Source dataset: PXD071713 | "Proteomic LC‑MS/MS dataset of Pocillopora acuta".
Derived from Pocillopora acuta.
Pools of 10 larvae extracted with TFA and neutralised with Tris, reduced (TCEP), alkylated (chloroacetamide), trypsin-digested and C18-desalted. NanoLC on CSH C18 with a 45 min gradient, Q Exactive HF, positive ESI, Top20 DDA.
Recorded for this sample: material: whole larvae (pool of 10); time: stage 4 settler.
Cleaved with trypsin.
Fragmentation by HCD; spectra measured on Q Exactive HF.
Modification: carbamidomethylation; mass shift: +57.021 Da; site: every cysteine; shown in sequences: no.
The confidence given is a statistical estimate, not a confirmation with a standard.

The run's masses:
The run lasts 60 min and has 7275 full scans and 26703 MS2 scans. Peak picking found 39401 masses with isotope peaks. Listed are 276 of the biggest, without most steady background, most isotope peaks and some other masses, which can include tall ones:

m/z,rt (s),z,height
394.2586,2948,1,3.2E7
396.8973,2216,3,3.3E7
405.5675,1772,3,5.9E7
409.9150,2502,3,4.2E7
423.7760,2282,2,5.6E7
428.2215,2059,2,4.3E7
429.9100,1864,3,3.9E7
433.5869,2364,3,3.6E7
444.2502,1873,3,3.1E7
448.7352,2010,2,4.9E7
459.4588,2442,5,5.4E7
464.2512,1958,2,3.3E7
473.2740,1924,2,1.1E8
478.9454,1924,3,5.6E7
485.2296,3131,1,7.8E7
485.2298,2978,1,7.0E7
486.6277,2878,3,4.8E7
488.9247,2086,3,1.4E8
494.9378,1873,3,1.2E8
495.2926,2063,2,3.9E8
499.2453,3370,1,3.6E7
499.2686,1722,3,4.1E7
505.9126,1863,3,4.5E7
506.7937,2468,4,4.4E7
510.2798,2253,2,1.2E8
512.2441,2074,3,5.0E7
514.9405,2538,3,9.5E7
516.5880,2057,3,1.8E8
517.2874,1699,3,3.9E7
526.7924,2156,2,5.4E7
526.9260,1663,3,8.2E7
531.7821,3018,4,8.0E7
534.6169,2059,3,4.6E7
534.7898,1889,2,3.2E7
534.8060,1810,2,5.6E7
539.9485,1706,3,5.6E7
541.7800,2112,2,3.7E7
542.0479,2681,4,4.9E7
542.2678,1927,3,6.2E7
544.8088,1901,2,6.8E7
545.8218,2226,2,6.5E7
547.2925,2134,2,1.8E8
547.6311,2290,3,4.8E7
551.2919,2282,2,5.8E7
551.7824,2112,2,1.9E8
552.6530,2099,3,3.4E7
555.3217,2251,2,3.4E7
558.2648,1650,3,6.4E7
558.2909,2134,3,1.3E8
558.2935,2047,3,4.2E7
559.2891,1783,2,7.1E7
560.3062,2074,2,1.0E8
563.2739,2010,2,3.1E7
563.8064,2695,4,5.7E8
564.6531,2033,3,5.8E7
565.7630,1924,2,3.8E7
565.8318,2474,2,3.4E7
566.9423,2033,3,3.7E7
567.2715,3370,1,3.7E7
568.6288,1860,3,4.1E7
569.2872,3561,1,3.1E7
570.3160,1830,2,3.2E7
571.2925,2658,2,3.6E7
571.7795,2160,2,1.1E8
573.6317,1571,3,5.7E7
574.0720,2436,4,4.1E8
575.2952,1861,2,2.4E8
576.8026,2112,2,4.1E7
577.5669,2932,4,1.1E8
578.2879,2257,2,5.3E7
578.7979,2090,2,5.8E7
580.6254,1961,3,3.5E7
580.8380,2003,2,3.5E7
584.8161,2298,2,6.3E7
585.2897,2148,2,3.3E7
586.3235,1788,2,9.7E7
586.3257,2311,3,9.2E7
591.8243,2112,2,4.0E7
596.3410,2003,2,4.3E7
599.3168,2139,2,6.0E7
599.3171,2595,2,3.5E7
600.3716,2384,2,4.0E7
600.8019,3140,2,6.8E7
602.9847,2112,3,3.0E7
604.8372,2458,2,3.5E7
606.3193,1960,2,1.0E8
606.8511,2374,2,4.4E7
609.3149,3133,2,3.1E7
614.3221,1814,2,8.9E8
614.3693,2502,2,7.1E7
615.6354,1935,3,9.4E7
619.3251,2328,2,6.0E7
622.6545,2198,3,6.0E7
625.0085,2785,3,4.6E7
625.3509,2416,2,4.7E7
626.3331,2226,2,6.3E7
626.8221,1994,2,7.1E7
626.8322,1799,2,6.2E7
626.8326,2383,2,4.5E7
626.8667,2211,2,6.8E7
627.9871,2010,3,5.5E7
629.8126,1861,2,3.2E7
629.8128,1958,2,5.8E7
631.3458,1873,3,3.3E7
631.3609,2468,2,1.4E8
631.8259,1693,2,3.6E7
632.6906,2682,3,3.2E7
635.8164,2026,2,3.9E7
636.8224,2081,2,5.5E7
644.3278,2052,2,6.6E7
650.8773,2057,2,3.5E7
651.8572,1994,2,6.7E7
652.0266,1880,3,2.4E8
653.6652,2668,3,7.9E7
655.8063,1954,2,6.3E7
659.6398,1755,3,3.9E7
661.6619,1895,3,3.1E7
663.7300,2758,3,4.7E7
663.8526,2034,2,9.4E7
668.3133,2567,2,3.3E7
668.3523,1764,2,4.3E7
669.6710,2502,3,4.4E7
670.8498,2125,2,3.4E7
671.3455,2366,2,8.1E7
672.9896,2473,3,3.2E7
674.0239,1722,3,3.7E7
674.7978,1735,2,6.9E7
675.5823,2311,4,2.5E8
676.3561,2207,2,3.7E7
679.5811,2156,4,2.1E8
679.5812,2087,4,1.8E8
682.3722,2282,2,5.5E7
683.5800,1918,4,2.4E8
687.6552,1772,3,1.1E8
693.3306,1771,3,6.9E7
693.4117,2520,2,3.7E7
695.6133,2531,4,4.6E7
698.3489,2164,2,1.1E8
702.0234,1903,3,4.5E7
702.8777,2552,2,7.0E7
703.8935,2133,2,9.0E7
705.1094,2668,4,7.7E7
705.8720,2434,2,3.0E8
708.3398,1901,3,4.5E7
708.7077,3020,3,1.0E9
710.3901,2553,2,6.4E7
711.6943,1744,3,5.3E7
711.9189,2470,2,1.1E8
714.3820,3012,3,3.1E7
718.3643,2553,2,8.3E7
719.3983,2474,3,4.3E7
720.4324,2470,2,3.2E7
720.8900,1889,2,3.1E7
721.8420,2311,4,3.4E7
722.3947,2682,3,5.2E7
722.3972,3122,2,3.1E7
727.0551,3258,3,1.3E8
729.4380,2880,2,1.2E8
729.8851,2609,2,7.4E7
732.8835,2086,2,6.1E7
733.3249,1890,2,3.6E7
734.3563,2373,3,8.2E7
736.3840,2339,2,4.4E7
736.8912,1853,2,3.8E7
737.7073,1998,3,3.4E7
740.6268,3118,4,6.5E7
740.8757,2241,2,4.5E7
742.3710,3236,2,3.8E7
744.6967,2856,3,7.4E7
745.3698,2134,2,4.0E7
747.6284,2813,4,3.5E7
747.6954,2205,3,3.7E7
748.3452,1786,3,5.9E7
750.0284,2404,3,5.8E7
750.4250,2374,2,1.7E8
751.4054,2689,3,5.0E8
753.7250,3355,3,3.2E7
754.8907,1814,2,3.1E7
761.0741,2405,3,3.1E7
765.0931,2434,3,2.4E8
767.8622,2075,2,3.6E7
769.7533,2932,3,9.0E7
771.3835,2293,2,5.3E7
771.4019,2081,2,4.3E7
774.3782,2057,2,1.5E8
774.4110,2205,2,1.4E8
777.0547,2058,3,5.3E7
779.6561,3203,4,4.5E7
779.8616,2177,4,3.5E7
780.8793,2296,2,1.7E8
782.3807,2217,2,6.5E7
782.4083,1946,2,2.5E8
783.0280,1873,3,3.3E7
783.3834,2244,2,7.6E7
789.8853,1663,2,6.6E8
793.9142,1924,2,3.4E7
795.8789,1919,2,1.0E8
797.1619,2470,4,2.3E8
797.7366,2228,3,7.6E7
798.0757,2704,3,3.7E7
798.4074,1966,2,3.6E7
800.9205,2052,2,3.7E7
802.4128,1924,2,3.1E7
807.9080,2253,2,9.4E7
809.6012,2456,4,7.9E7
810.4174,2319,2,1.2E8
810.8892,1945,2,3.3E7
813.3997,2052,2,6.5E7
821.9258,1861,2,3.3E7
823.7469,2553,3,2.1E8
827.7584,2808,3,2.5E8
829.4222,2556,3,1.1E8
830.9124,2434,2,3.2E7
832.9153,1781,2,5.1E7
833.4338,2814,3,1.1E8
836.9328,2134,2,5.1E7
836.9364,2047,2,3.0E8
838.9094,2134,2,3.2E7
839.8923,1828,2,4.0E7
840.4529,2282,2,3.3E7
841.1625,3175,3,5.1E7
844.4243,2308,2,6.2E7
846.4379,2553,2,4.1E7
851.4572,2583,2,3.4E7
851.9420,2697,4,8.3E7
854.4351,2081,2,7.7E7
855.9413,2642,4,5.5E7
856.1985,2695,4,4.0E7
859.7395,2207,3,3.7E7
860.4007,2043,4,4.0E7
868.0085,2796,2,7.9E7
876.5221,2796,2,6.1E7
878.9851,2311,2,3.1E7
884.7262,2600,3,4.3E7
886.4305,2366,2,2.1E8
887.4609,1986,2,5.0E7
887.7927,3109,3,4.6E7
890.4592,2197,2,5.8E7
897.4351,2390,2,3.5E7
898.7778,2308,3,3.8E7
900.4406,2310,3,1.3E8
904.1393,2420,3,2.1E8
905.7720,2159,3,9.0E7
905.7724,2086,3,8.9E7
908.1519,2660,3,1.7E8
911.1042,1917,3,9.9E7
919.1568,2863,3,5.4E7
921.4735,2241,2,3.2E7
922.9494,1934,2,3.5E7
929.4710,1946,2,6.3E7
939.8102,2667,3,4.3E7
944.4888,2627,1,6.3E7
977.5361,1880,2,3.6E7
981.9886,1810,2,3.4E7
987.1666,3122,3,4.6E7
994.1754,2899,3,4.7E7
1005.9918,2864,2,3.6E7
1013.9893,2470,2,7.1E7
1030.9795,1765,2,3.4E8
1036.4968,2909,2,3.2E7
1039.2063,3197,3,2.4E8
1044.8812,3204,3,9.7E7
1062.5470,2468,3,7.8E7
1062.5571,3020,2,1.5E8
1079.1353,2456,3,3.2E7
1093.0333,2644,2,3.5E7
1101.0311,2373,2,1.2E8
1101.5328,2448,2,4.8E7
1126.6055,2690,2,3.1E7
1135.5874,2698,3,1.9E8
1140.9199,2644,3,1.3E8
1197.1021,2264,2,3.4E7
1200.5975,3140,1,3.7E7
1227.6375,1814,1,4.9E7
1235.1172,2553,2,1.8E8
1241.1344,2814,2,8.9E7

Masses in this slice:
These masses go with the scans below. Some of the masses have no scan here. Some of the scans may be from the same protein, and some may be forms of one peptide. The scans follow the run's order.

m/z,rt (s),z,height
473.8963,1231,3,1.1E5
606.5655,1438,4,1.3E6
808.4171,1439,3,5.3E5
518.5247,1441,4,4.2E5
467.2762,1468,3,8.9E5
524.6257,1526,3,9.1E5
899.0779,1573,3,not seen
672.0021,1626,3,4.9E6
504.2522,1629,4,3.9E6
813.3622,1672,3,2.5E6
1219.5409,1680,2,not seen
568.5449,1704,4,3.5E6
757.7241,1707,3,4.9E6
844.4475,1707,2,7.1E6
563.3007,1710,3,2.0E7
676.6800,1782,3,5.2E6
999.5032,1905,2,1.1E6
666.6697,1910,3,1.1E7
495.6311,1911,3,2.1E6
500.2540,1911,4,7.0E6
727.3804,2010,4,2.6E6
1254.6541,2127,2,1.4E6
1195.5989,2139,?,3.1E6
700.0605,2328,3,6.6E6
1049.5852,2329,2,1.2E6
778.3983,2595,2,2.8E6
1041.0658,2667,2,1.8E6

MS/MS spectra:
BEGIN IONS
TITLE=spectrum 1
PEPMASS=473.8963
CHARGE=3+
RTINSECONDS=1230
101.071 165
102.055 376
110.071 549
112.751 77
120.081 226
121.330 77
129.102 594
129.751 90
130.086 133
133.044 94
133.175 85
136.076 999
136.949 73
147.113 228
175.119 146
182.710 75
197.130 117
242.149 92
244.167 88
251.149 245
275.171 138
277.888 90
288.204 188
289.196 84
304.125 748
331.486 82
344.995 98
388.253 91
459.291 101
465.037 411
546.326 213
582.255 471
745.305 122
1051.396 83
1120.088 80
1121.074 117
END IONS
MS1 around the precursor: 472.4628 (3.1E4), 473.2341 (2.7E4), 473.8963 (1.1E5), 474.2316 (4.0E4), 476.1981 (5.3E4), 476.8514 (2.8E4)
Peak identities: 147.113 y1 +K | 275.171 y2 +Q | 388.253 y3 +L | 459.291 y4 +A | 546.326 y5 +S | 251.149 b2 +HL | 582.255 b5 +ESD | 745.305 b6 +Y | 129.102 y1-H2O | 130.086 y1-NH3 | 242.149 LQ internal | 101.071 immonium Q | 102.055 immonium E | 110.071 immonium H | 136.076 immonium Y
Candidate: HLESDYESALQK (confidence 99%)
Protein: Uncharacterized protein (pdam_00001018, A0A3M6T619, Pocillopora damicornis)

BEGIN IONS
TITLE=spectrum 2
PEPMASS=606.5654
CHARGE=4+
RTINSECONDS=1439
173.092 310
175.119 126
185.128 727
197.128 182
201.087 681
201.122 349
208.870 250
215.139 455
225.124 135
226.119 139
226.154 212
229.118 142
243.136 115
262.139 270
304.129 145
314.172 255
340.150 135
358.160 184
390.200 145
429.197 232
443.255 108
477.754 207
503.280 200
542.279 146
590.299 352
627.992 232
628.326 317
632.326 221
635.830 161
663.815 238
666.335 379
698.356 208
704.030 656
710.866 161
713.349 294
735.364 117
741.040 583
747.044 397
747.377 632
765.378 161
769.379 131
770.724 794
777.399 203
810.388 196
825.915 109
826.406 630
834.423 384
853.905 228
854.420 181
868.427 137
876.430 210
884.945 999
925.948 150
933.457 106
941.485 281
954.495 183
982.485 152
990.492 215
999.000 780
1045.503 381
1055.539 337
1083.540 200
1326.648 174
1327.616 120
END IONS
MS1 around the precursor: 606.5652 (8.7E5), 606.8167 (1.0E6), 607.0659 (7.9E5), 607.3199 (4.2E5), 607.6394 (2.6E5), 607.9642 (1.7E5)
Peak identities: 262.139 y2 +DK | 390.200 y3 +Q | 503.280 y4 +L | 632.326 y5 +E | 769.379 y6 +H | 826.406 y7 +G | 954.495 y8 +K | 477.754 y8^2 | 1083.540 y9 +E | 663.815 y11^2 +NE | 713.349 y12^2 +V | 777.399 y13^2 +K | 834.423 y14^2 +N | 884.945 y15^2 +T | 590.299 y15^3 | 941.485 y16^2 +I | 627.992 y16^3 | 999.000 y17^2 +D | 666.335 y17^3 | 1055.539 y18^2 +L | 704.030 y18^3 | 747.044 y19^3 +E | 770.724 y20^3 +A | 185.128 b2 +IA | 314.172 b3 +E | 542.279 b5 +LD | 243.136 y4-H2O^2 | 825.915 y14-NH3^2 | 876.430 y15-NH3^2 | 990.492 y17-NH3^2 | 173.092 AE-CO internal | 197.128 IT-H2O internal | 201.087 AE internal | 201.122 LD-CO internal | 215.139 IT internal | 229.118 LD internal | 340.150 ELD-H2O internal | 358.160 ELD internal | 429.197 AELD internal | 628.326 y16^3+i | 747.377 y19^3+i
Candidate: IAELDITNKVNEEKGHELQDK (confidence 99%)
Protein: Uncharacterized protein (pdam_00001018, A0A3M6T619, Pocillopora damicornis)

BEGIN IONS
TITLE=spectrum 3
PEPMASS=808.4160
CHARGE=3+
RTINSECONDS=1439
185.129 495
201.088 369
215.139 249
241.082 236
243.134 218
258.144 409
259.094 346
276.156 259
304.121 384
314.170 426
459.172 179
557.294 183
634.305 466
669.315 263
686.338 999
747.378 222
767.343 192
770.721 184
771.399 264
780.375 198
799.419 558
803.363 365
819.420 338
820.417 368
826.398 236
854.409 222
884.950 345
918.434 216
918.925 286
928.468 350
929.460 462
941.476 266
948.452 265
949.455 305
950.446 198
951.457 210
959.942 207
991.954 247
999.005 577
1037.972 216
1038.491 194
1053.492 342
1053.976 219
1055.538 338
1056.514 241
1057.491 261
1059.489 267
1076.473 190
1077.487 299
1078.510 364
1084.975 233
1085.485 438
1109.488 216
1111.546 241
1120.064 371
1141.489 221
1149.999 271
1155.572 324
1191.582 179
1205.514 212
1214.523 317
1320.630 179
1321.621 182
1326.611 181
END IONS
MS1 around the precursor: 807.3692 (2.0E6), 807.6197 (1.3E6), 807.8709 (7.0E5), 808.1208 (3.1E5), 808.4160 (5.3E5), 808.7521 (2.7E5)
The same neutral mass as scan 2, at another charge and at about the same time. Recurring here: scan 2's b2, b3, y7, y15^2, y16^2, y17^2, y18^2 and y20^3.
Peak identities: 826.398 y7 | 1326.611 y11 | 884.950 y15^2 | 941.476 y16^2 +I | 999.005 y17^2 +D | 1055.538 y18^2 +L | 1120.064 y19^2 +E | 1155.572 y20^2 +A | 770.721 y20^3 | 185.129 b2 +IA | 314.170 b3 +E | 799.419 b14^2 | 1111.546 y19-NH3^2 | 819.420 b15-NH3^2
Candidate: IAELDITNKVNEEKGHELQDK (confidence 90%)
Protein: Uncharacterized protein (pdam_00001018, A0A3M6T619, Pocillopora damicornis)

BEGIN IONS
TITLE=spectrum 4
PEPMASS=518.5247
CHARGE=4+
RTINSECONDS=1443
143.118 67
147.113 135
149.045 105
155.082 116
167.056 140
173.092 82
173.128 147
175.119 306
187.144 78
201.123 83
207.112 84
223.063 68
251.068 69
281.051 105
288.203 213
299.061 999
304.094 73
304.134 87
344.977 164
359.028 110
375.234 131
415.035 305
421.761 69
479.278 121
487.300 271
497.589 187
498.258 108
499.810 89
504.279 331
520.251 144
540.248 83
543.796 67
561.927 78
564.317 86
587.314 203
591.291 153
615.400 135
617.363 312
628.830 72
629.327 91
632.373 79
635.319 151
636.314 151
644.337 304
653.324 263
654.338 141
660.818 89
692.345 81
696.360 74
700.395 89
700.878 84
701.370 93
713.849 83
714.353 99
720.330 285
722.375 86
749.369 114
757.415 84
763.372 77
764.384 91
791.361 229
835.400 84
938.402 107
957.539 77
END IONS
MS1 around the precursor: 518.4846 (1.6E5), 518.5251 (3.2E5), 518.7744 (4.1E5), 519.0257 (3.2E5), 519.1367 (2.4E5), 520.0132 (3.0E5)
Peak identities: 175.119 y1 +R | 288.203 y2 +I | 487.300 y4 +AQ | 615.400 y5 +K | 421.761 y7^2 +NL | 957.539 y8 +D | 479.278 y8^2 | 543.796 y9^2 +E | 587.314 y10^2 +S | 644.337 y11^2 +N | 700.878 y12^2 +I | 757.415 y13^2 +L | 540.248 b5-H2O | 653.324 b6-H2O | 720.330 b13-NH3^2 | 173.092 a2
Candidate: EANDKLINSEDNLKAQIR (confidence 99%)
Protein: Uncharacterized protein (pdam_00001018, A0A3M6T619, Pocillopora damicornis)
Likely co-fragmented peptide: RYAEAEAM(ox)IESLR [z=3] - 375.234 y3 | 504.279 y4 | 520.251 b4 | 591.291 b5 | 617.363 y5 | 938.402 b8

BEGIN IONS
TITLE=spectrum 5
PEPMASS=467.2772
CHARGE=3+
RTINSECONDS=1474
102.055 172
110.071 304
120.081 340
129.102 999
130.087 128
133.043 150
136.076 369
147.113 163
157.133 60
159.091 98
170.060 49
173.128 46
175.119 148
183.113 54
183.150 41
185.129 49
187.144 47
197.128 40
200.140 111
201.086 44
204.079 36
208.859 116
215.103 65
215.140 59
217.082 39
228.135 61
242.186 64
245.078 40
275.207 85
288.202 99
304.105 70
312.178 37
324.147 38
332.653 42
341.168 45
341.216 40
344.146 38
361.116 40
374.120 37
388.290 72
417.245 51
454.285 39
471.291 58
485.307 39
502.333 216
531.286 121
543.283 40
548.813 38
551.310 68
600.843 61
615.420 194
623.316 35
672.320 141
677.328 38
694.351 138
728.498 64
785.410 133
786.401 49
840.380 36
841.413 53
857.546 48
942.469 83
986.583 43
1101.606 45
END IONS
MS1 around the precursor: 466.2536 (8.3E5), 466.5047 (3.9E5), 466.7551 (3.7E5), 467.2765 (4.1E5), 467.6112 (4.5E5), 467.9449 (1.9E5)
Peak identities: 147.113 y1 +K | 275.207 y2 +K | 388.290 y3 +L | 502.333 y4 +N | 615.420 y5 +L | 728.498 y6 +L | 857.546 y7 +E | 986.583 y8 +E | 1101.606 y9 +D | 551.310 y9^2 | 600.843 y10^2 +V | 200.140 b2 +AK | 543.283 b5 +VDE | 672.320 b6 +E | 785.410 b7 +L | 129.102 y1-H2O | 130.087 y1-NH3 | 485.307 y4-NH3 | 183.113 b2-NH3 | 341.216 LLN internal | 344.146 VDE internal | 374.120 DEE internal | 102.055 immonium E
Candidate: AKVDEELLNLKK (confidence 99%)
Protein: Uncharacterized protein (pdam_00001018, A0A3M6T619, Pocillopora damicornis)

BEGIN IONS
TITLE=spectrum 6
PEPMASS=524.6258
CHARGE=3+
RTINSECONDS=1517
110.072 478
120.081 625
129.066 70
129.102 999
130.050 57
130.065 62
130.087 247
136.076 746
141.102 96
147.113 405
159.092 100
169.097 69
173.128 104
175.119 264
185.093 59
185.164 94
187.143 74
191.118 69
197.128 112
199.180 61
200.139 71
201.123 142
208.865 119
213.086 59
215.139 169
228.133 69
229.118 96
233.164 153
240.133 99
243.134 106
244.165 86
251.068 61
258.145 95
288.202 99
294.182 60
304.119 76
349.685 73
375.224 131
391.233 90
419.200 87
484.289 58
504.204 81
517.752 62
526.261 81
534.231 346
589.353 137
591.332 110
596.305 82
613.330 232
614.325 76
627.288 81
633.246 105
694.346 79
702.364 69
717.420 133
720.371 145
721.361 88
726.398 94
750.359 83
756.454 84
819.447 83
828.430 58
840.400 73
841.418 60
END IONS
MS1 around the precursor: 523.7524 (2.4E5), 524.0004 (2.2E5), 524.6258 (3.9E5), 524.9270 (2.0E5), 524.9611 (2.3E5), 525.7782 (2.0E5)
Peak identities: 147.113 y1 +K | 375.224 y3 +VE | 589.353 y5 +TI | 717.420 y6 +Q | 484.289 b4 | 613.330 b5 +E | 129.102 y1-H2O | 130.087 y1-NH3 | 258.145 y2-H2O | 240.133 b2-NH3 | 120.081 b2-H2O^2 | 596.305 b5-NH3
Candidate: KQNLELEQTIVEK (confidence 99%)
Protein: Uncharacterized protein (pdam_00001018, A0A3M6T619, Pocillopora damicornis)

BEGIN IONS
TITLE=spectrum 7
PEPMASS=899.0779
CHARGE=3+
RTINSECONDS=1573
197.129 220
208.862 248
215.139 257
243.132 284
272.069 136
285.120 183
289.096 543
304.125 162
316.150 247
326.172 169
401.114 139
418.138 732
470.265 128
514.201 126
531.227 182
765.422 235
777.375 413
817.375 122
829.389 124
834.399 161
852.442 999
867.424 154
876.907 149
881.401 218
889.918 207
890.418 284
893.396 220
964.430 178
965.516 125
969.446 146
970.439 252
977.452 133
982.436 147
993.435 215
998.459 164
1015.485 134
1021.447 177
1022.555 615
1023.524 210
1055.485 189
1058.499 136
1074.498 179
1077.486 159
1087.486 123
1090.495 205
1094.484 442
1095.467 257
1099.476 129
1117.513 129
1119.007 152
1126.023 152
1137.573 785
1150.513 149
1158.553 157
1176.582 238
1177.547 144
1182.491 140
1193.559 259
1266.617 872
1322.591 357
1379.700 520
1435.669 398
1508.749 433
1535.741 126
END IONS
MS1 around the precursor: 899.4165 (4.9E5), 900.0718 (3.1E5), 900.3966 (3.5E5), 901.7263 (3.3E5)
Peak identities: 993.435 y8 | 1094.484 y9 +T | 1193.559 y10 +V | 1322.591 y11 +E | 1435.669 y12 +L | 876.907 y15^2 +M(ox)AV | 1090.495 y19^2 | 1126.023 y20^2 +A | 316.150 b3 +SDL | 1058.499 y19-CH4SO^2 | 1117.513 y20-NH3^2 | 893.396 prec-NH3^3
Candidate: SDLEAANNQM(ox)AVLEVTCDNEAKEK (confidence 90%)
Protein: Uncharacterized protein (pdam_00001018, A0A3M6T619, Pocillopora damicornis)
Likely co-fragmented peptide: CQELEDGISSTSTTLR [z=2] - 289.096 b2 | 418.138 b3 | 531.227 b4 | 852.442 y8 | 1022.555 y10 | 1137.573 y11 | 1266.617 y12 | 1379.700 y13 | 1508.749 y14

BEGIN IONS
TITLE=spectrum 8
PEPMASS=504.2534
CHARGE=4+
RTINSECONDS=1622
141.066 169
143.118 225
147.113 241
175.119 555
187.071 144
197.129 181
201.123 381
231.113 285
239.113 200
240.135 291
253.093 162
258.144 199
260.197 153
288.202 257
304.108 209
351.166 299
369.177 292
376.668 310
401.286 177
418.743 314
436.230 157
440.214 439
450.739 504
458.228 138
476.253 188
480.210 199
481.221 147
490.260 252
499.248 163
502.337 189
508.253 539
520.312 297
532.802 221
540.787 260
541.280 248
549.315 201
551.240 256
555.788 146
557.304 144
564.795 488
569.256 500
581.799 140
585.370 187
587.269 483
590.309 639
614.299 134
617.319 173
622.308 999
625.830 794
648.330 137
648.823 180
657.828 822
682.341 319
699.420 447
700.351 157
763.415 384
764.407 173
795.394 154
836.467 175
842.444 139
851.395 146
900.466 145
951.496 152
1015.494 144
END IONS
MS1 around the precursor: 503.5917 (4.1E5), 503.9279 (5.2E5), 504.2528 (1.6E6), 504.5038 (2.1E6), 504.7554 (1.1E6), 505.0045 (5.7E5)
Peak identities: 175.119 y1 +R | 288.202 y2 +L | 401.286 y3 +L | 502.337 y4 +T | 763.415 y6 +NM(ox) | 900.466 y7 +H | 450.739 y7^2 | 1015.494 y8 +D | 508.253 y8^2 | 564.795 y9^2 +L | 622.308 y10^2 +D | 657.828 y11^2 +A | 258.144 b2 +EK | 458.228 b4 +EA | 587.269 b5 +E | 700.351 b6 +I | 585.370 y5-CH4SO | 418.743 y7-CH4SO^2 | 951.496 y8-CH4SO | 476.253 y8-CH4SO^2 | 499.248 y8-H2O^2 | 555.788 y9-H2O^2 | 590.309 y10-CH4SO^2 | 625.830 y11-CH4SO^2 | 648.823 y11-H2O^2 | 240.135 b2-H2O | 369.177 b3-H2O | 440.214 b4-H2O | 569.256 b5-H2O | 682.341 b6-H2O | 187.071 AD internal | 253.093 DH internal
Candidate: EKEAEIADLDHNM(ox)TLLR (confidence 99%)
Protein: Uncharacterized protein (pdam_00001018, A0A3M6T619, Pocillopora damicornis)

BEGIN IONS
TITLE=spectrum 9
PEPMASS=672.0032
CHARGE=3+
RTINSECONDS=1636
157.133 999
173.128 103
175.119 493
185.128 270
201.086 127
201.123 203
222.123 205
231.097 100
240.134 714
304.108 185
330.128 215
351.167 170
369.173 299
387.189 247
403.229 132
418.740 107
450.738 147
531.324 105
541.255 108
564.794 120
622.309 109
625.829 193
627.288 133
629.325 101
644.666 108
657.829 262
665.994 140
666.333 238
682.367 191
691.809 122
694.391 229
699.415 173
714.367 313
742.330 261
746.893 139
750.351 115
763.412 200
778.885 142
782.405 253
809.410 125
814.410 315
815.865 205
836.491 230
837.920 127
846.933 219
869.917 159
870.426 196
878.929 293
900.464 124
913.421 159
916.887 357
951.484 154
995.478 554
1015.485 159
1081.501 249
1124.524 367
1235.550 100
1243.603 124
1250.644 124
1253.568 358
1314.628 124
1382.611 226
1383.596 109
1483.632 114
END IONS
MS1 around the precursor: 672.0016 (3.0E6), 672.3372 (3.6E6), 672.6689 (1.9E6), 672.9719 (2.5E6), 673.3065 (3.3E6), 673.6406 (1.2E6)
Same neutral mass as scan 8, in a different charge state and at about the same time. The peaks in common include scan 8's y1, y6, y7, y7^2, y8, y9^2, y10^2 and y11^2.
Peak identities: 175.119 y1 +R | 763.412 y6 | 900.464 y7 +H | 450.738 y7^2 | 1015.485 y8 +D | 564.794 y9^2 +L | 1243.603 y10 +D | 622.309 y10^2 | 1314.628 y11 +A | 657.829 y11^2 | 714.367 y12^2 +I | 778.885 y13^2 +E | 814.410 y14^2 +A | 878.929 y15^2 +E | 387.189 b3 +EKE | 699.415 y6-CH4SO | 418.740 y7-CH4SO^2 | 1250.644 y11-CH4SO | 625.829 y11-CH4SO^2 | 682.367 y12-CH4SO^2 | 746.893 y13-CH4SO^2 | 782.405 y14-CH4SO^2 | 846.933 y15-CH4SO^2 | 869.917 y15-H2O^2 | 870.426 y15-NH3^2 | 240.134 b2-H2O | 369.173 b3-H2O | 665.994 prec-H2O^3 | 666.333 prec-NH3^3 | 330.128 EAE internal
Candidate: EKEAEIADLDHNM(ox)TLLR (confidence 99%)
Protein: Uncharacterized protein (pdam_00001018, A0A3M6T619, Pocillopora damicornis)
Likely co-fragmented peptide: AISDFTEEEGEDYKLDR [z=3] - 185.128 b2 | 403.229 y3 | 531.324 y4 | 694.391 y5 | 809.410 y6 | 995.478 y8 | 1124.524 y9 | 1253.568 y10 | 1382.611 y11

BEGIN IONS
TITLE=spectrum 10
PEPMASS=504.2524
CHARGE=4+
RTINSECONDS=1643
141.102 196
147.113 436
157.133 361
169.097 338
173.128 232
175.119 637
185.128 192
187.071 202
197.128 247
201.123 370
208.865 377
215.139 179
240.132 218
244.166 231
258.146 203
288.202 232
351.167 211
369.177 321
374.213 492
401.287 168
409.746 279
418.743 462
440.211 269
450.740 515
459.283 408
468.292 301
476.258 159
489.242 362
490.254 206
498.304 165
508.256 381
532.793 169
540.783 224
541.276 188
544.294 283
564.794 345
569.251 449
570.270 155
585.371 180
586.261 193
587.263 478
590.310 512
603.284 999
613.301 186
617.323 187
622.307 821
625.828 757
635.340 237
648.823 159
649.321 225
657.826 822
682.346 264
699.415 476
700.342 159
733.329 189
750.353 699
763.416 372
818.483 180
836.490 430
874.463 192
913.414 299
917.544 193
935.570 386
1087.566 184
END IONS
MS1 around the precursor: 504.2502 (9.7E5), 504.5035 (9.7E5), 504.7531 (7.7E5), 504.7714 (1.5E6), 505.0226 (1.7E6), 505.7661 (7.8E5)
Same precursor as scan 8 and at about the same time. Recurring here: that scan's y2, y3, y6, y7^2, y8^2, y9^2, y10^2 and y11^2.
Peak identities: 175.119 y1 +R | 288.202 y2 +L | 401.287 y3 +L | 763.416 y6 +NM(ox)T | 450.740 y7^2 +H | 508.256 y8^2 +D | 564.794 y9^2 +L | 622.307 y10^2 +D | 657.826 y11^2 +A | 258.146 b2 +EK | 587.263 b5 +EAE | 700.342 b6 +I | 585.371 y5-CH4SO | 699.415 y6-CH4SO | 418.743 y7-CH4SO^2 | 476.258 y8-CH4SO^2 | 532.793 y9-CH4SO^2 | 590.310 y10-CH4SO^2 | 613.301 y10-H2O^2 | 625.828 y11-CH4SO^2 | 648.823 y11-H2O^2 | 649.321 y11-NH3^2 | 240.132 b2-H2O | 369.177 b3-H2O | 440.211 b4-H2O | 569.251 b5-H2O | 682.346 b6-H2O
Candidate: EKEAEIADLDHNM(ox)TLLR (confidence 99%)
Protein: Uncharacterized protein (pdam_00001018, A0A3M6T619, Pocillopora damicornis)
Likely co-fragmented peptide: KVTHAVVTVPAYFNDAQR [z=4] - 374.213 y3 | 489.242 y4 | 603.284 y5 | 750.353 y6 | 913.414 y7 | 935.570 b9

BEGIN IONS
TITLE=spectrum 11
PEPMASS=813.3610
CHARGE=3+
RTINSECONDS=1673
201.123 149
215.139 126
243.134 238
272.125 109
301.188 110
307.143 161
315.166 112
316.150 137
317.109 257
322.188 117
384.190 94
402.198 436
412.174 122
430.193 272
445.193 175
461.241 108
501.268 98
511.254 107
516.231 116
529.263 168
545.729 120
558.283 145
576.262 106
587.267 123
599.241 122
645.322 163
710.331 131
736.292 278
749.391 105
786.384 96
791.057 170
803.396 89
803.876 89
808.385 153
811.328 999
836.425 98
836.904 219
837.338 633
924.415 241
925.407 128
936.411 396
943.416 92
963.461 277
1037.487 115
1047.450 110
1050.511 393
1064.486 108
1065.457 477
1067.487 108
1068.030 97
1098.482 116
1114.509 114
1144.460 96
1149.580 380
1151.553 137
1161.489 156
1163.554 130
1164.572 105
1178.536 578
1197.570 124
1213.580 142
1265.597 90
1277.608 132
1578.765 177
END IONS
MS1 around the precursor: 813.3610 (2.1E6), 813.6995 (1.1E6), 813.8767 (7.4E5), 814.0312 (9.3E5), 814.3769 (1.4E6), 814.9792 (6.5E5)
Compared with scan 7, the neutral mass is about 257.15 Da lighter. Shared peaks include that scan's b3. Shifted by that mass: that scan's y8 to 736.292 (y6 here), y9 to 837.338 (y7 here), y10 to 936.411 (y8 here), y11 to 1065.457 (y9 here), y12 to 1178.536 (y10 here).
Peak identities: 461.241 y4 | 576.262 y5 +D | 736.292 y6 +C | 837.338 y7 +T | 936.411 y8 +V | 1065.457 y9 +E | 1178.536 y10 +L | 1277.608 y11 +V | 316.150 b3 +SDL | 445.193 b4 +E | 516.231 b5 +A | 587.267 b6 +A | 943.416 b9 +NNQ | 1161.489 b11 +M(ox)A | 201.123 y2-NH3 | 1047.450 y9-H2O | 925.407 b9-H2O | 1144.460 b11-NH3 | 272.125 EAA internal
Candidate: SDLEAANNQM(ox)AVLEVTCDNEAK (confidence 90%)
Protein: Uncharacterized protein (pdam_00001018, A0A3M6T619, Pocillopora damicornis)

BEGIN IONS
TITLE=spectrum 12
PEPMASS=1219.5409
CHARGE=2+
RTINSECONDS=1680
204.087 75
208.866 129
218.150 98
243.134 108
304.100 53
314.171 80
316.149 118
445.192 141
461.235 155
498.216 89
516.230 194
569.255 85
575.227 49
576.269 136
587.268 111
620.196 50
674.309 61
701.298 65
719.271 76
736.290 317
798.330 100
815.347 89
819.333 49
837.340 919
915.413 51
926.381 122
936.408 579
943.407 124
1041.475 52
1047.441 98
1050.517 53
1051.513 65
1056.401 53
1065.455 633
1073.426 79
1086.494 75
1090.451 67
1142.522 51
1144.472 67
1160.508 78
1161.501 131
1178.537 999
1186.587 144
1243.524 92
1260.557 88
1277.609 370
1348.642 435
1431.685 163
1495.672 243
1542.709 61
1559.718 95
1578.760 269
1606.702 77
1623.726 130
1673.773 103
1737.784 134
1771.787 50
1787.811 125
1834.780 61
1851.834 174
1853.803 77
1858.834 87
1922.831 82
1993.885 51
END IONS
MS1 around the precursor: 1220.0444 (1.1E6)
The same neutral mass as scan 11, in a different charge state and at about the same time. The peaks in common include that scan's y4, y5, y6, y7, y8, y9, y10 and y11.
Peak identities: 218.150 y2 +AK | 461.235 y4 +NE | 576.269 y5 +D | 736.290 y6 +C | 837.340 y7 +T | 936.408 y8 +V | 1065.455 y9 +E | 1178.537 y10 +L | 1277.609 y11 +V | 1348.642 y12 +A | 1495.672 y13 +M(ox) | 1623.726 y14 +Q | 1737.784 y15 +N | 1851.834 y16 +N | 1922.831 y17 +A | 1993.885 y18 +A | 316.149 b3 +SDL | 445.192 b4 +E | 516.230 b5 +A | 587.268 b6 +A | 701.298 b7 +N | 815.347 b8 +N | 943.407 b9 +Q | 1090.451 b10 +M(ox) | 1161.501 b11 +A | 1260.557 b12 +V | 719.271 y6-NH3 | 819.333 y7-H2O | 1047.441 y9-H2O | 1160.508 y10-H2O | 1431.685 y13-CH4SO | 1606.702 y14-NH3 | 1673.773 y15-CH4SO | 1787.811 y16-CH4SO | 1834.780 y16-NH3 | 498.216 b5-H2O | 569.255 b6-H2O | 798.330 b8-NH3 | 926.381 b9-NH3 | 1073.426 b10-NH3 | 1144.472 b11-NH3 | 1243.524 b12-NH3 | 915.413 a9 | 243.134 LE internal | 314.171 LEA internal
Candidate: SDLEAANNQM(ox)AVLEVTCDNEAK (confidence 99%)
Protein: Uncharacterized protein (pdam_00001018, A0A3M6T619, Pocillopora damicornis)

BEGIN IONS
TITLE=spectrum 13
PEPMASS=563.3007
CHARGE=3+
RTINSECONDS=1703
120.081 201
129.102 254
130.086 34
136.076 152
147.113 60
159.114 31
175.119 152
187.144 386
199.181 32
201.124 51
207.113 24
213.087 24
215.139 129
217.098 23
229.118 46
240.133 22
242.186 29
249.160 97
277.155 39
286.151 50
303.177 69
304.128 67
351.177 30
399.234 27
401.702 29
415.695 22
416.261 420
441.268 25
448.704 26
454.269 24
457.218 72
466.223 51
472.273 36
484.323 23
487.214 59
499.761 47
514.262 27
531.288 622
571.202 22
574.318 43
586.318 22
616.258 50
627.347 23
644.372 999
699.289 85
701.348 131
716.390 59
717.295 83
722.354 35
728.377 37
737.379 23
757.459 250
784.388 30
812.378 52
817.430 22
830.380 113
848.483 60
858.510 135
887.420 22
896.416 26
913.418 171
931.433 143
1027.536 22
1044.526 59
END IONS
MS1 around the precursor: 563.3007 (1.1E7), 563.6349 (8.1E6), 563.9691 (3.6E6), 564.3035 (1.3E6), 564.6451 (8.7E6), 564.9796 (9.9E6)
Peak identities: 175.119 y1 +R | 303.177 y2 +Q | 416.261 y3 +L | 531.288 y4 +D | 644.372 y5 +L | 757.459 y6 +I | 858.510 y7 +T | 737.379 y12^2 | 215.139 b2 +TL | 472.273 b4 +KE | 586.318 b5 +N | 701.348 b6 +D | 351.177 b6^2 | 830.380 b7 +E | 415.695 b7^2 | 931.433 b8 +T | 466.223 b8^2 | 1044.526 b9 +I | 286.151 y2-NH3 | 399.234 y3-NH3 | 514.262 y4-NH3 | 627.347 y5-NH3 | 728.377 y12-H2O^2 | 454.269 b4-H2O | 812.378 b7-H2O | 913.418 b8-H2O | 457.218 b8-H2O^2 | 187.144 a2 | 201.124 LD-CO internal | 229.118 LD internal | 242.186 LK internal | 487.214 KEND internal
Candidate: TLKENDETILDLQR (confidence 99%)
Protein: Uncharacterized protein (pdam_00001018, A0A3M6T619, Pocillopora damicornis)

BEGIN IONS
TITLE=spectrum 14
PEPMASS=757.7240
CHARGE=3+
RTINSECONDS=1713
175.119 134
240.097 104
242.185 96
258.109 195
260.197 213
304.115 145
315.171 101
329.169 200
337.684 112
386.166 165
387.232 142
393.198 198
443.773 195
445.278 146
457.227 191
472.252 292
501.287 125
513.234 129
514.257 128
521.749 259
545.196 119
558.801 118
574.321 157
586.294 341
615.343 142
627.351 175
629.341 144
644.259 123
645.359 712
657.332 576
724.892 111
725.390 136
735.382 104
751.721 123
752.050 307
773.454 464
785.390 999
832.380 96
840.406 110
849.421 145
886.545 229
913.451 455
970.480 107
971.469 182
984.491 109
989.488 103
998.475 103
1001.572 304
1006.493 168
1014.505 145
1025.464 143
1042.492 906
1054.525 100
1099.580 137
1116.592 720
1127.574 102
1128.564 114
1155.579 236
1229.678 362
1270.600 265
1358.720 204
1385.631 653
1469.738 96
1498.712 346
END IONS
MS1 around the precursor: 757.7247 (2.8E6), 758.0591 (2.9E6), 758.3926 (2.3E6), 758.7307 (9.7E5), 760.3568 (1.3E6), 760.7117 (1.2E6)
Peak identities: 260.197 y2 +LK | 445.278 y4 +NA | 574.321 y5 +E | 645.359 y6 +A | 773.454 y7 +K | 387.232 y7^2 | 886.545 y8 +L | 443.773 y8^2 | 1001.572 y9 +D | 501.287 y9^2 | 1116.592 y10 +D | 558.801 y10^2 | 1229.678 y11 +I | 615.343 y11^2 | 1358.720 y12 +E | 1014.505 y18^2 | 472.252 b4 | 586.294 b5 +N | 657.332 b6 +A | 329.169 b6^2 | 785.390 b7 +Q | 393.198 b7^2 | 913.451 b8 +Q | 457.227 b8^2 | 1042.492 b9 +E | 521.749 b9^2 | 1155.579 b10 +I | 1270.600 b11 +D | 1385.631 b12 +D | 1498.712 b13 +L | 849.421 b15^2 +KA | 1006.493 b18^2 +ENA | 242.185 y2-H2O | 627.351 y6-H2O | 1099.580 y10-NH3 | 1469.738 y13-NH3 | 735.382 y13-NH3^2 | 1025.464 b9-NH3 | 513.234 b9-NH3^2 | 1054.525 b19-NH3^2 | 629.341 a6 | 751.721 prec-H2O^3 | 752.050 prec-NH3^3 | 240.097 QE-H2O internal | 258.109 QE internal | 386.166 QQE internal
Candidate: SRLDNAQQEIDDLKAENALK (confidence 99%)
Protein: Uncharacterized protein (pdam_00001018, A0A3M6T619, Pocillopora damicornis)

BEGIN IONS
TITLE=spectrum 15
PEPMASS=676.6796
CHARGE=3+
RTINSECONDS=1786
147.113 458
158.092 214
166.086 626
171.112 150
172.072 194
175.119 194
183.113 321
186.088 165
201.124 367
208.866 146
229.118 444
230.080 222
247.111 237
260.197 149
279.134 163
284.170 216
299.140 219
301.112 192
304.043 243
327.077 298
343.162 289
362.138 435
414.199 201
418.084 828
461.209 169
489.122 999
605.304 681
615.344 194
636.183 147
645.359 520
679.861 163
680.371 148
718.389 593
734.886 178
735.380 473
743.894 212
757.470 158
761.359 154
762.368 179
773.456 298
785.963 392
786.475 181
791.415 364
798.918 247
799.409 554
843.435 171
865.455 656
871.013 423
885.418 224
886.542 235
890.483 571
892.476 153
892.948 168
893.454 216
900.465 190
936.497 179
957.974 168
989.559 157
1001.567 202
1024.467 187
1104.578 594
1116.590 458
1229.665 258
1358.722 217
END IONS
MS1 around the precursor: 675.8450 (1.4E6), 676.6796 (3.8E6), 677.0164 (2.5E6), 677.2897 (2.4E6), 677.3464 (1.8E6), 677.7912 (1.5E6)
Against scan 14, this peptide measures about 243.13 Da lighter. Shared peaks include scan 14's y6, y7, y8, y9, y10, y11, y11^2 and y12. Moved by the same mass: that scan's b4 to 229.118 (b2 here), b5 to 343.162 (b3 here), b6 to 414.199 (b4 here).
Peak identities: 147.113 y1 +K | 260.197 y2 +L | 645.359 y6 | 773.456 y7 +K | 886.542 y8 +L | 1001.567 y9 +D | 1116.590 y10 +D | 1229.665 y11 +I | 615.344 y11^2 | 1358.722 y12 +E | 679.861 y12^2 | 743.894 y13^2 +Q | 843.435 y15^2 +AQ | 900.465 y16^2 +N | 957.974 y17^2 +D | 229.118 b2 +LD | 343.162 b3 +N | 414.199 b4 +A | 734.886 y13-H2O^2 | 735.380 y13-NH3^2 | 798.918 y14-H2O^2 | 799.409 y14-NH3^2 | 201.124 a2 | 301.112 DNA internal
Candidate: LDNAQQEIDDLKAENALK (confidence 99%)
Protein: Uncharacterized protein (pdam_00001018, A0A3M6T619, Pocillopora damicornis)

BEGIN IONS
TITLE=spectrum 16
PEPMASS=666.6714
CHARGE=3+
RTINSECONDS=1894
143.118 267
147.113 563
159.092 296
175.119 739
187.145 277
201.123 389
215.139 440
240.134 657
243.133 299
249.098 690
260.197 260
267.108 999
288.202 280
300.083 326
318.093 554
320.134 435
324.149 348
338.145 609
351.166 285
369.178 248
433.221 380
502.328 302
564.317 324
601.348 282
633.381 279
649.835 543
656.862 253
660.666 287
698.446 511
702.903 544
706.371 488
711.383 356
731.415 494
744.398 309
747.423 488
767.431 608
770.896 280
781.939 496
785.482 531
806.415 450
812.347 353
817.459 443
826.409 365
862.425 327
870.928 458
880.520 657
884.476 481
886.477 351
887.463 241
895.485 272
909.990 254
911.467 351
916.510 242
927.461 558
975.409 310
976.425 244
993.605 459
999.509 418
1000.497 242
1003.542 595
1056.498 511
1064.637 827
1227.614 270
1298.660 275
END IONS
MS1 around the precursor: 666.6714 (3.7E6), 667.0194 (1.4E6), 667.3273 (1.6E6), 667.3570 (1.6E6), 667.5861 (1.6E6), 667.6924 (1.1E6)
Compared with scan 10, this peptide measures about 15.99 Da lighter. The peaks in common include that scan's y1 and y2. Shifted by that mass, divided by the ion's charge: scan 10's y6 to 747.423, y11^2 to 649.835.
Peak identities: 175.119 y1 +R | 288.202 y2 +L | 502.328 y4 +TL | 633.381 y5 +M | 747.423 y6 +N | 884.476 y7 +H | 1227.614 y10 +DLD | 1298.660 y11 +A | 649.835 y11^2 | 706.371 y12^2 +I | 770.896 y13^2 +E | 806.415 y14^2 +A | 870.928 y15^2 +E | 999.509 b9 | 862.425 y15-NH3^2 | 240.134 b2-H2O | 369.178 b3-H2O | 660.666 prec-H2O^3
Candidate: EKEAEIADLDHNMTLLR (confidence 99%)
Protein: Uncharacterized protein (pdam_00001018, A0A3M6T619, Pocillopora damicornis)
Likely co-fragmented peptide: EHALLSYTLGVK [z=2] - 147.113 y1 | 267.108 b2 | 338.145 b3 | 564.317 b5 | 767.431 y7 | 880.520 y8 | 993.605 y9 | 1064.637 y10

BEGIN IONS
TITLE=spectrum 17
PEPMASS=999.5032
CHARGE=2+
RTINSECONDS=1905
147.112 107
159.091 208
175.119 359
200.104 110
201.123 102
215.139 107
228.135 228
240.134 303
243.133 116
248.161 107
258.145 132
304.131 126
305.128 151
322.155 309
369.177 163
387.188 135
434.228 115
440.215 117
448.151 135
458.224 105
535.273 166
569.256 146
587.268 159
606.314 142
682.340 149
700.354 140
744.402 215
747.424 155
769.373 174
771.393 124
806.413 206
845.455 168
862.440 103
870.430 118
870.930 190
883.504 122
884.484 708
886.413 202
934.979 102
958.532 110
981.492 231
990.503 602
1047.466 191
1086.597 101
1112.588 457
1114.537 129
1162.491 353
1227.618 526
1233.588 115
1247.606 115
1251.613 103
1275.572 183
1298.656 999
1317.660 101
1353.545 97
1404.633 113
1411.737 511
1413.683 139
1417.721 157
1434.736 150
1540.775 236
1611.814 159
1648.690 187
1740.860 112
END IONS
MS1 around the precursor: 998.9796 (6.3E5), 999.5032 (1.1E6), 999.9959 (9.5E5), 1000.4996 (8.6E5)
The same neutral mass as scan 16, in a different charge state and at about the same time. Shared peaks include that scan's y1, y6, y7, y10, y11, y14^2 and y15^2.
Peak identities: 175.119 y1 +R | 747.424 y6 | 884.484 y7 +H | 1112.588 y9 +LD | 1227.618 y10 +D | 1298.656 y11 +A | 1411.737 y12 +I | 1540.775 y13 +E | 1611.814 y14 +A | 806.413 y14^2 | 1740.860 y15 +E | 870.930 y15^2 | 934.979 y16^2 +K | 258.145 b2 +EK | 387.188 b3 +E | 458.224 b4 +A | 587.268 b5 +E | 700.354 b6 +I | 771.393 b7 +A | 886.413 b8 +D | 1114.537 b10 +LD | 240.134 b2-H2O | 369.177 b3-H2O | 440.215 b4-H2O | 569.256 b5-H2O | 682.340 b6-H2O | 981.492 b9-H2O | 1233.588 b11-H2O | 990.503 prec-H2O^2 | 215.139 TL internal | 243.133 EI internal
Candidate: EKEAEIADLDHNMTLLR (confidence 99%)
Protein: Uncharacterized protein (pdam_00001018, A0A3M6T619, Pocillopora damicornis)

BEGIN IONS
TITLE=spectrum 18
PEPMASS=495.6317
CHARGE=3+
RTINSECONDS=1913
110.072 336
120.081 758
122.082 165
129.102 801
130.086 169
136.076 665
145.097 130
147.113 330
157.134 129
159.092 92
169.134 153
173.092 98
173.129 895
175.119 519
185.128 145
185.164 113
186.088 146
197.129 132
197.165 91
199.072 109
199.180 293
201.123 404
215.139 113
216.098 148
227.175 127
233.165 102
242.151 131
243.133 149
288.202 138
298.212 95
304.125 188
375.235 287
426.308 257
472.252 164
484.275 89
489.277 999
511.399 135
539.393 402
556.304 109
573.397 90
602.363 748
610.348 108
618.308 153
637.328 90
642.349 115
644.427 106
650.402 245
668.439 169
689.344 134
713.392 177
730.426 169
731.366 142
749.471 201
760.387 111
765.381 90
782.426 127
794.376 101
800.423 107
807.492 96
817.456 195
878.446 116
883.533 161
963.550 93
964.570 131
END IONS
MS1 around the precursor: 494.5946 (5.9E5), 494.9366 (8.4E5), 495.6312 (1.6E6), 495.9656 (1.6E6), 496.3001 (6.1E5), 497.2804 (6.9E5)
Peak identities: 175.119 y1 +R | 288.202 y2 +I | 375.235 y3 +S | 489.277 y4 +N | 602.363 y5 +L | 730.426 y6 +Q | 817.456 y7 +S | 426.308 b4 | 539.393 b5 +I | 668.439 b6 +E | 883.533 b8 +SQ | 472.252 y4-NH3 | 713.392 y6-NH3 | 800.423 y7-NH3 | 511.399 a5 | 298.212 LAL internal
Candidate: KLALIESQLNSIR (confidence 99%)
Protein: Uncharacterized protein (pdam_00001018, A0A3M6T619, Pocillopora damicornis)

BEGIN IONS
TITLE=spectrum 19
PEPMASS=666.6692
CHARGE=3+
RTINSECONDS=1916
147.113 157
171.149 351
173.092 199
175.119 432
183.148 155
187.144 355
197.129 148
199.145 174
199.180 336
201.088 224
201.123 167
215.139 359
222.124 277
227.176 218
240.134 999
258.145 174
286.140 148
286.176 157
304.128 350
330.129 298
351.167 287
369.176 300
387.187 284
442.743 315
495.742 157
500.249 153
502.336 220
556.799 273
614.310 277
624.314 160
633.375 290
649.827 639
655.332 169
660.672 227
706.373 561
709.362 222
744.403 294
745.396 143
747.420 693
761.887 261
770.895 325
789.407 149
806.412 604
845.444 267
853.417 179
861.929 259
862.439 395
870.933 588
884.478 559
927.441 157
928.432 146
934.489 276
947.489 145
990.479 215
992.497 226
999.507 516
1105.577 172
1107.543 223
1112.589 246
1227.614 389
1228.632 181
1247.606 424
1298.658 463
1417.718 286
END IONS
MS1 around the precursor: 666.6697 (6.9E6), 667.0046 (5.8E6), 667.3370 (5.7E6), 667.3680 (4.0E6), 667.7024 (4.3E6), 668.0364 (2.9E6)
Same neutral mass as scan 17, in a different charge state and at about the same time. Shared peaks include that scan's y1, y6, y7, y9, y10, y11, y14^2 and y15^2.
Peak identities: 175.119 y1 +R | 502.336 y4 +TLL | 633.375 y5 +M | 747.420 y6 +N | 884.478 y7 +H | 442.743 y7^2 | 1112.589 y9 +LD | 556.799 y9^2 | 1227.614 y10 +D | 614.310 y10^2 | 1298.658 y11 +A | 649.827 y11^2 | 706.373 y12^2 +I | 770.895 y13^2 +E | 806.412 y14^2 +A | 870.933 y15^2 +E | 258.145 b2 +EK | 387.187 b3 +E | 999.507 b9 | 500.249 b9^2 | 761.887 y13-H2O^2 | 861.929 y15-H2O^2 | 240.134 b2-H2O | 369.176 b3-H2O | 660.672 prec-H2O^3 | 173.092 EA-CO internal | 187.144 TL-CO internal | 197.129 TL-H2O internal | 199.180 LL-CO internal | 201.088 EA internal | 215.139 TL internal | 227.176 LL internal | 330.129 EAE internal
Candidate: EKEAEIADLDHNMTLLR (confidence 99%)
Protein: Uncharacterized protein (pdam_00001018, A0A3M6T619, Pocillopora damicornis)

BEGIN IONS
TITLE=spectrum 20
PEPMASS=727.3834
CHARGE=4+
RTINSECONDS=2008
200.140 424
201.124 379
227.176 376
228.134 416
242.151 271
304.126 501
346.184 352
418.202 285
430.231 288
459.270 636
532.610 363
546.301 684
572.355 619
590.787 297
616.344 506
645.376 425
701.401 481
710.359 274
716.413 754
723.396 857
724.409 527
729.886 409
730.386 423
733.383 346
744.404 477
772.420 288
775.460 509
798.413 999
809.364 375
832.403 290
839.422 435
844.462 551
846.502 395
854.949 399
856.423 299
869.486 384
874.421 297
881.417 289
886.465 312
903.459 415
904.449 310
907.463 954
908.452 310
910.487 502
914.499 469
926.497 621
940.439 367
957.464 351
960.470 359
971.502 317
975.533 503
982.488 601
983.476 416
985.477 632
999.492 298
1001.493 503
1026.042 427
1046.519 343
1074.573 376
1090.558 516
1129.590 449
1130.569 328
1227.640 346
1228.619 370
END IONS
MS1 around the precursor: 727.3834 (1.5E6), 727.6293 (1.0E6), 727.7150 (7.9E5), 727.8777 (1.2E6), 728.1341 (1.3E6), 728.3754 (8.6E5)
Peak identities: 418.202 y3 +QDR | 546.301 y4 +K | 645.376 y5 +V | 716.413 y6 +A | 844.462 y7 +Q | 1129.590 y10 +GEV | 729.886 y13^2 +DLT | 798.413 y14^2 +H | 532.610 y14^3 | 854.949 y15^2 +I | 975.533 y17^2 +IQ | 1026.042 y18^2 +T | 200.140 b2 +AK | 856.423 b8 | 957.464 b9 +T | 982.488 b18^2 | 926.497 y8-NH3 | 910.487 y16-NH3^2 | 940.439 b9-NH3 | 730.386 y13^2+i
Candidate: AKADQDNLTIQIHDLTGEVQAVKQDR (confidence 90%)
Protein: Uncharacterized protein (pdam_00001018, A0A3M6T619, Pocillopora damicornis)

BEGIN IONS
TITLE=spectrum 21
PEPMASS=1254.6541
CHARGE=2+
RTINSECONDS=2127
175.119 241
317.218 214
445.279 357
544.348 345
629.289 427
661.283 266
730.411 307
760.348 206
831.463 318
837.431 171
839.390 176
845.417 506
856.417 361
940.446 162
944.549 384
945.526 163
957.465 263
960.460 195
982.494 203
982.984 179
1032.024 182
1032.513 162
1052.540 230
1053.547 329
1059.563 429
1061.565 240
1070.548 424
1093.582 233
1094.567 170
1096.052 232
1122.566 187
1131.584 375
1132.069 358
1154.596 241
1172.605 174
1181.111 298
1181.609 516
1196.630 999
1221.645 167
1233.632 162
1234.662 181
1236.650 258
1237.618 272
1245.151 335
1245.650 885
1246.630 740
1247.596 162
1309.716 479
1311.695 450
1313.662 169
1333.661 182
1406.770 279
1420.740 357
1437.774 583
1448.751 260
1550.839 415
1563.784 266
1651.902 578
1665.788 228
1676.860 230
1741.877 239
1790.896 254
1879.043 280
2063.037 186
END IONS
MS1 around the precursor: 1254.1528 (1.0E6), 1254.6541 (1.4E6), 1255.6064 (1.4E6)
Peak identities: 317.218 y3 +AVK | 445.279 y4 +Q | 544.348 y5 +V | 730.411 y7 +GE | 831.463 y8 +T | 944.549 y9 +L | 1059.563 y10 +D | 1196.630 y11 +H | 1309.716 y12 +I | 1437.774 y13 +Q | 1550.839 y14 +I | 1651.902 y15 +T | 1879.043 y17 +NL | 1061.565 y19^2 +QD | 1154.596 y21^2 +AD | 629.289 b6 | 856.417 b8 +NL | 957.465 b9 +T | 1070.548 b10 +I | 1311.695 b12 +QI | 1448.751 b13 +H | 1563.784 b14 +D | 1676.860 b15 +L | 982.494 b18^2 +TGE | 2063.037 b19 +V | 1032.024 b19^2 | 1096.052 b20^2 +Q | 1131.584 b21^2 +A | 1181.111 b22^2 +V | 1420.740 y13-NH3 | 839.390 b8-NH3 | 940.446 b9-NH3 | 1052.540 b10-H2O | 1122.566 b21-H2O^2 | 1172.605 b22-NH3^2 | 1245.151 prec-H2O^2 | 1245.650 prec-NH3^2 | 1053.547 b10-H2O+i | 1181.609 b22^2+i
Candidate: AKADQDNLTIQIHDLTGEVQAVK via the M+1 peak (confidence 99%)
Protein: Uncharacterized protein (pdam_00001018, A0A3M6T619, Pocillopora damicornis)

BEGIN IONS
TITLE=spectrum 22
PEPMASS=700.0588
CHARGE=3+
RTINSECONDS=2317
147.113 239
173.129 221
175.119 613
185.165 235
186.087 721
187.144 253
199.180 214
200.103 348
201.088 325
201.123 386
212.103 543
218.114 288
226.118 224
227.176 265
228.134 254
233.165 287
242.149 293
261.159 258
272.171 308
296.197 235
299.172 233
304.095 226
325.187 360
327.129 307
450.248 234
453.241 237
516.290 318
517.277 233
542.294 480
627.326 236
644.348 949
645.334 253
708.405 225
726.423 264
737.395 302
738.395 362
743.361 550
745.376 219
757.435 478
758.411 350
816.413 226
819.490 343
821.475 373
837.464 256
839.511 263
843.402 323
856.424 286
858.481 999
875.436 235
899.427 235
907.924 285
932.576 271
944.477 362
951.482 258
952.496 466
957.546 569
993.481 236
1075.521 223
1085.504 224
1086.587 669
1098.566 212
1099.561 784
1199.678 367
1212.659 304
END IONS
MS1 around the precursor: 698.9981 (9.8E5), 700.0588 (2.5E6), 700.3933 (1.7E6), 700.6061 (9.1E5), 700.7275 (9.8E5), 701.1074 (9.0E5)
Peak identities: 175.119 y1 +R | 516.290 y4 +NLN | 644.348 y5 +Q | 757.435 y6 +I | 858.481 y7 +T | 957.546 y8 +V | 1086.587 y9 +E | 1199.678 y10 +L | 821.475 y14^2 | 450.248 b8^2 | 627.326 y5-NH3 | 212.103 b2-H2O | 327.129 b3-NH3
Candidate: QTNLSLNKLEVTIQNLNR (confidence 99%)
Protein: Uncharacterized protein (pdam_00001018, A0A3M6T619, Pocillopora damicornis)

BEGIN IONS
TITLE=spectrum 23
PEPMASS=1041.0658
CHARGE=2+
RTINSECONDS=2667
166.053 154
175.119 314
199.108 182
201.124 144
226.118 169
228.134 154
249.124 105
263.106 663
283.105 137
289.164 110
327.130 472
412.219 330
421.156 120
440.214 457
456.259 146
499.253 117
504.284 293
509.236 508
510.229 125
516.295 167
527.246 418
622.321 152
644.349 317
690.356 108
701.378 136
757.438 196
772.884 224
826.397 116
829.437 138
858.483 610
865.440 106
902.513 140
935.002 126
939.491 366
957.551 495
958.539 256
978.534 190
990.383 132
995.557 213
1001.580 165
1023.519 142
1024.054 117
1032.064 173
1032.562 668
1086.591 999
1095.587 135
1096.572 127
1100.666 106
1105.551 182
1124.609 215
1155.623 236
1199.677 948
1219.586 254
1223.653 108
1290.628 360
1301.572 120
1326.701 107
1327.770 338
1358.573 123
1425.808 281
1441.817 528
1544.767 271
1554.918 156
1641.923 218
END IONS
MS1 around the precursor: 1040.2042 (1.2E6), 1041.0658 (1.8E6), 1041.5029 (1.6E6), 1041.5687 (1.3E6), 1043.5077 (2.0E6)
Against scan 22, this peptide measures about 17.04 Da lighter. The peaks in common include that scan's y1, y4, y5, y6, y7, y8, y9 and y10.
Peak identities: 175.119 y1 +R | 289.164 y2 +N | 516.295 y4 +NL | 644.349 y5 +Q | 757.438 y6 +I | 858.483 y7 +T | 957.551 y8 +V | 1086.591 y9 +E | 1199.677 y10 +L | 1327.770 y11 +K | 1441.817 y12 +N | 1554.918 y13 +L | 1641.923 y14 +S | 327.130 b3 +(pyro)-QTN | 440.214 b4 +L | 527.246 b5 +S | 995.557 b9 | 1124.609 b10 +E | 1223.653 b11 +V | 509.236 b5-H2O | 510.229 b5-NH3 | 622.321 b6-H2O | 865.440 b8-NH3 | 978.534 b9-NH3 | 412.219 a4 | 499.253 a5 | 1032.064 prec-H2O^2 | 1032.562 prec-NH3^2 | 201.124 LS internal | 228.134 NL internal
Candidate: (pyro)-QTNLSLNKLEVTIQNLNR (confidence 90%)
Protein: Uncharacterized protein (pdam_00001018, A0A3M6T619, Pocillopora damicornis)

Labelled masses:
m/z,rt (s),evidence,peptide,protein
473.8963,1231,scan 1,HLESDYESALQK,Uncharacterized protein (A0A3M6T619)
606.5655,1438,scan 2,IAELDITNKVNEEKGHELQDK,Uncharacterized protein (A0A3M6T619)
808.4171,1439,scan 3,IAELDITNKVNEEKGHELQDK,Uncharacterized protein (A0A3M6T619)
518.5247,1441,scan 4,EANDKLINSEDNLKAQIR,Uncharacterized protein (A0A3M6T619)
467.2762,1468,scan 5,AKVDEELLNLKK,Uncharacterized protein (A0A3M6T619)
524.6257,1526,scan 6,KQNLELEQTIVEK,Uncharacterized protein (A0A3M6T619)
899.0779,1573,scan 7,SDLEAANNQM(ox)AVLEVTCDNEAKEK,Uncharacterized protein (A0A3M6T619)
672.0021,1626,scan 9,EKEAEIADLDHNM(ox)TLLR,Uncharacterized protein (A0A3M6T619)
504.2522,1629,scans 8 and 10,EKEAEIADLDHNM(ox)TLLR,Uncharacterized protein (A0A3M6T619)
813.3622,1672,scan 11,SDLEAANNQM(ox)AVLEVTCDNEAK,Uncharacterized protein (A0A3M6T619)
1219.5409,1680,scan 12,SDLEAANNQM(ox)AVLEVTCDNEAK,Uncharacterized protein (A0A3M6T619)
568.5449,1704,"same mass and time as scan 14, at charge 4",SRLDNAQQEIDDLKAENALK,Uncharacterized protein (A0A3M6T619)
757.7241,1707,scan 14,SRLDNAQQEIDDLKAENALK,Uncharacterized protein (A0A3M6T619)
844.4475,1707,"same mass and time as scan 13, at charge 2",TLKENDETILDLQR,Uncharacterized protein (A0A3M6T619)
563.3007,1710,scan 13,TLKENDETILDLQR,Uncharacterized protein (A0A3M6T619)
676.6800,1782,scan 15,LDNAQQEIDDLKAENALK,Uncharacterized protein (A0A3M6T619)
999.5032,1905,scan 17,EKEAEIADLDHNMTLLR,Uncharacterized protein (A0A3M6T619)
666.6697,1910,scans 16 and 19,EKEAEIADLDHNMTLLR,Uncharacterized protein (A0A3M6T619)
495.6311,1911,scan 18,KLALIESQLNSIR,Uncharacterized protein (A0A3M6T619)
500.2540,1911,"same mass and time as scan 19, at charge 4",EKEAEIADLDHNMTLLR,Uncharacterized protein (A0A3M6T619)
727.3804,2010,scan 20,AKADQDNLTIQIHDLTGEVQAVKQDR,Uncharacterized protein (A0A3M6T619)
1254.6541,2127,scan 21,AKADQDNLTIQIHDLTGEVQAVK via the M+1 peak,Uncharacterized protein (A0A3M6T619)
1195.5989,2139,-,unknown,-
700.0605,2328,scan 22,QTNLSLNKLEVTIQNLNR,Uncharacterized protein (A0A3M6T619)
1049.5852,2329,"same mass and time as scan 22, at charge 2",QTNLSLNKLEVTIQNLNR,Uncharacterized protein (A0A3M6T619)
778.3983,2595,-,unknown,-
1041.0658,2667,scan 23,(pyro)-QTNLSLNKLEVTIQNLNR,Uncharacterized protein (A0A3M6T619)

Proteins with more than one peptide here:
- Scans 1, 2, 3, 4, 5, 6, 7, 8, 9, 10, 11, 12, 13, 14, 15, 16, 17, 18, 19, 20, 21, 22 and 23: 15 peptides of Uncharacterized protein (pdam_00001018, A0A3M6T619, Pocillopora damicornis). These scans cover residues 1075-1087, 1147-1158, 1183-1200, 1291-1314, 1333-1345, 1382-1401, 1526-1537, 1580-1600, 1680-1693, 1822-1847 and 1880-1914 of its 2782 residues.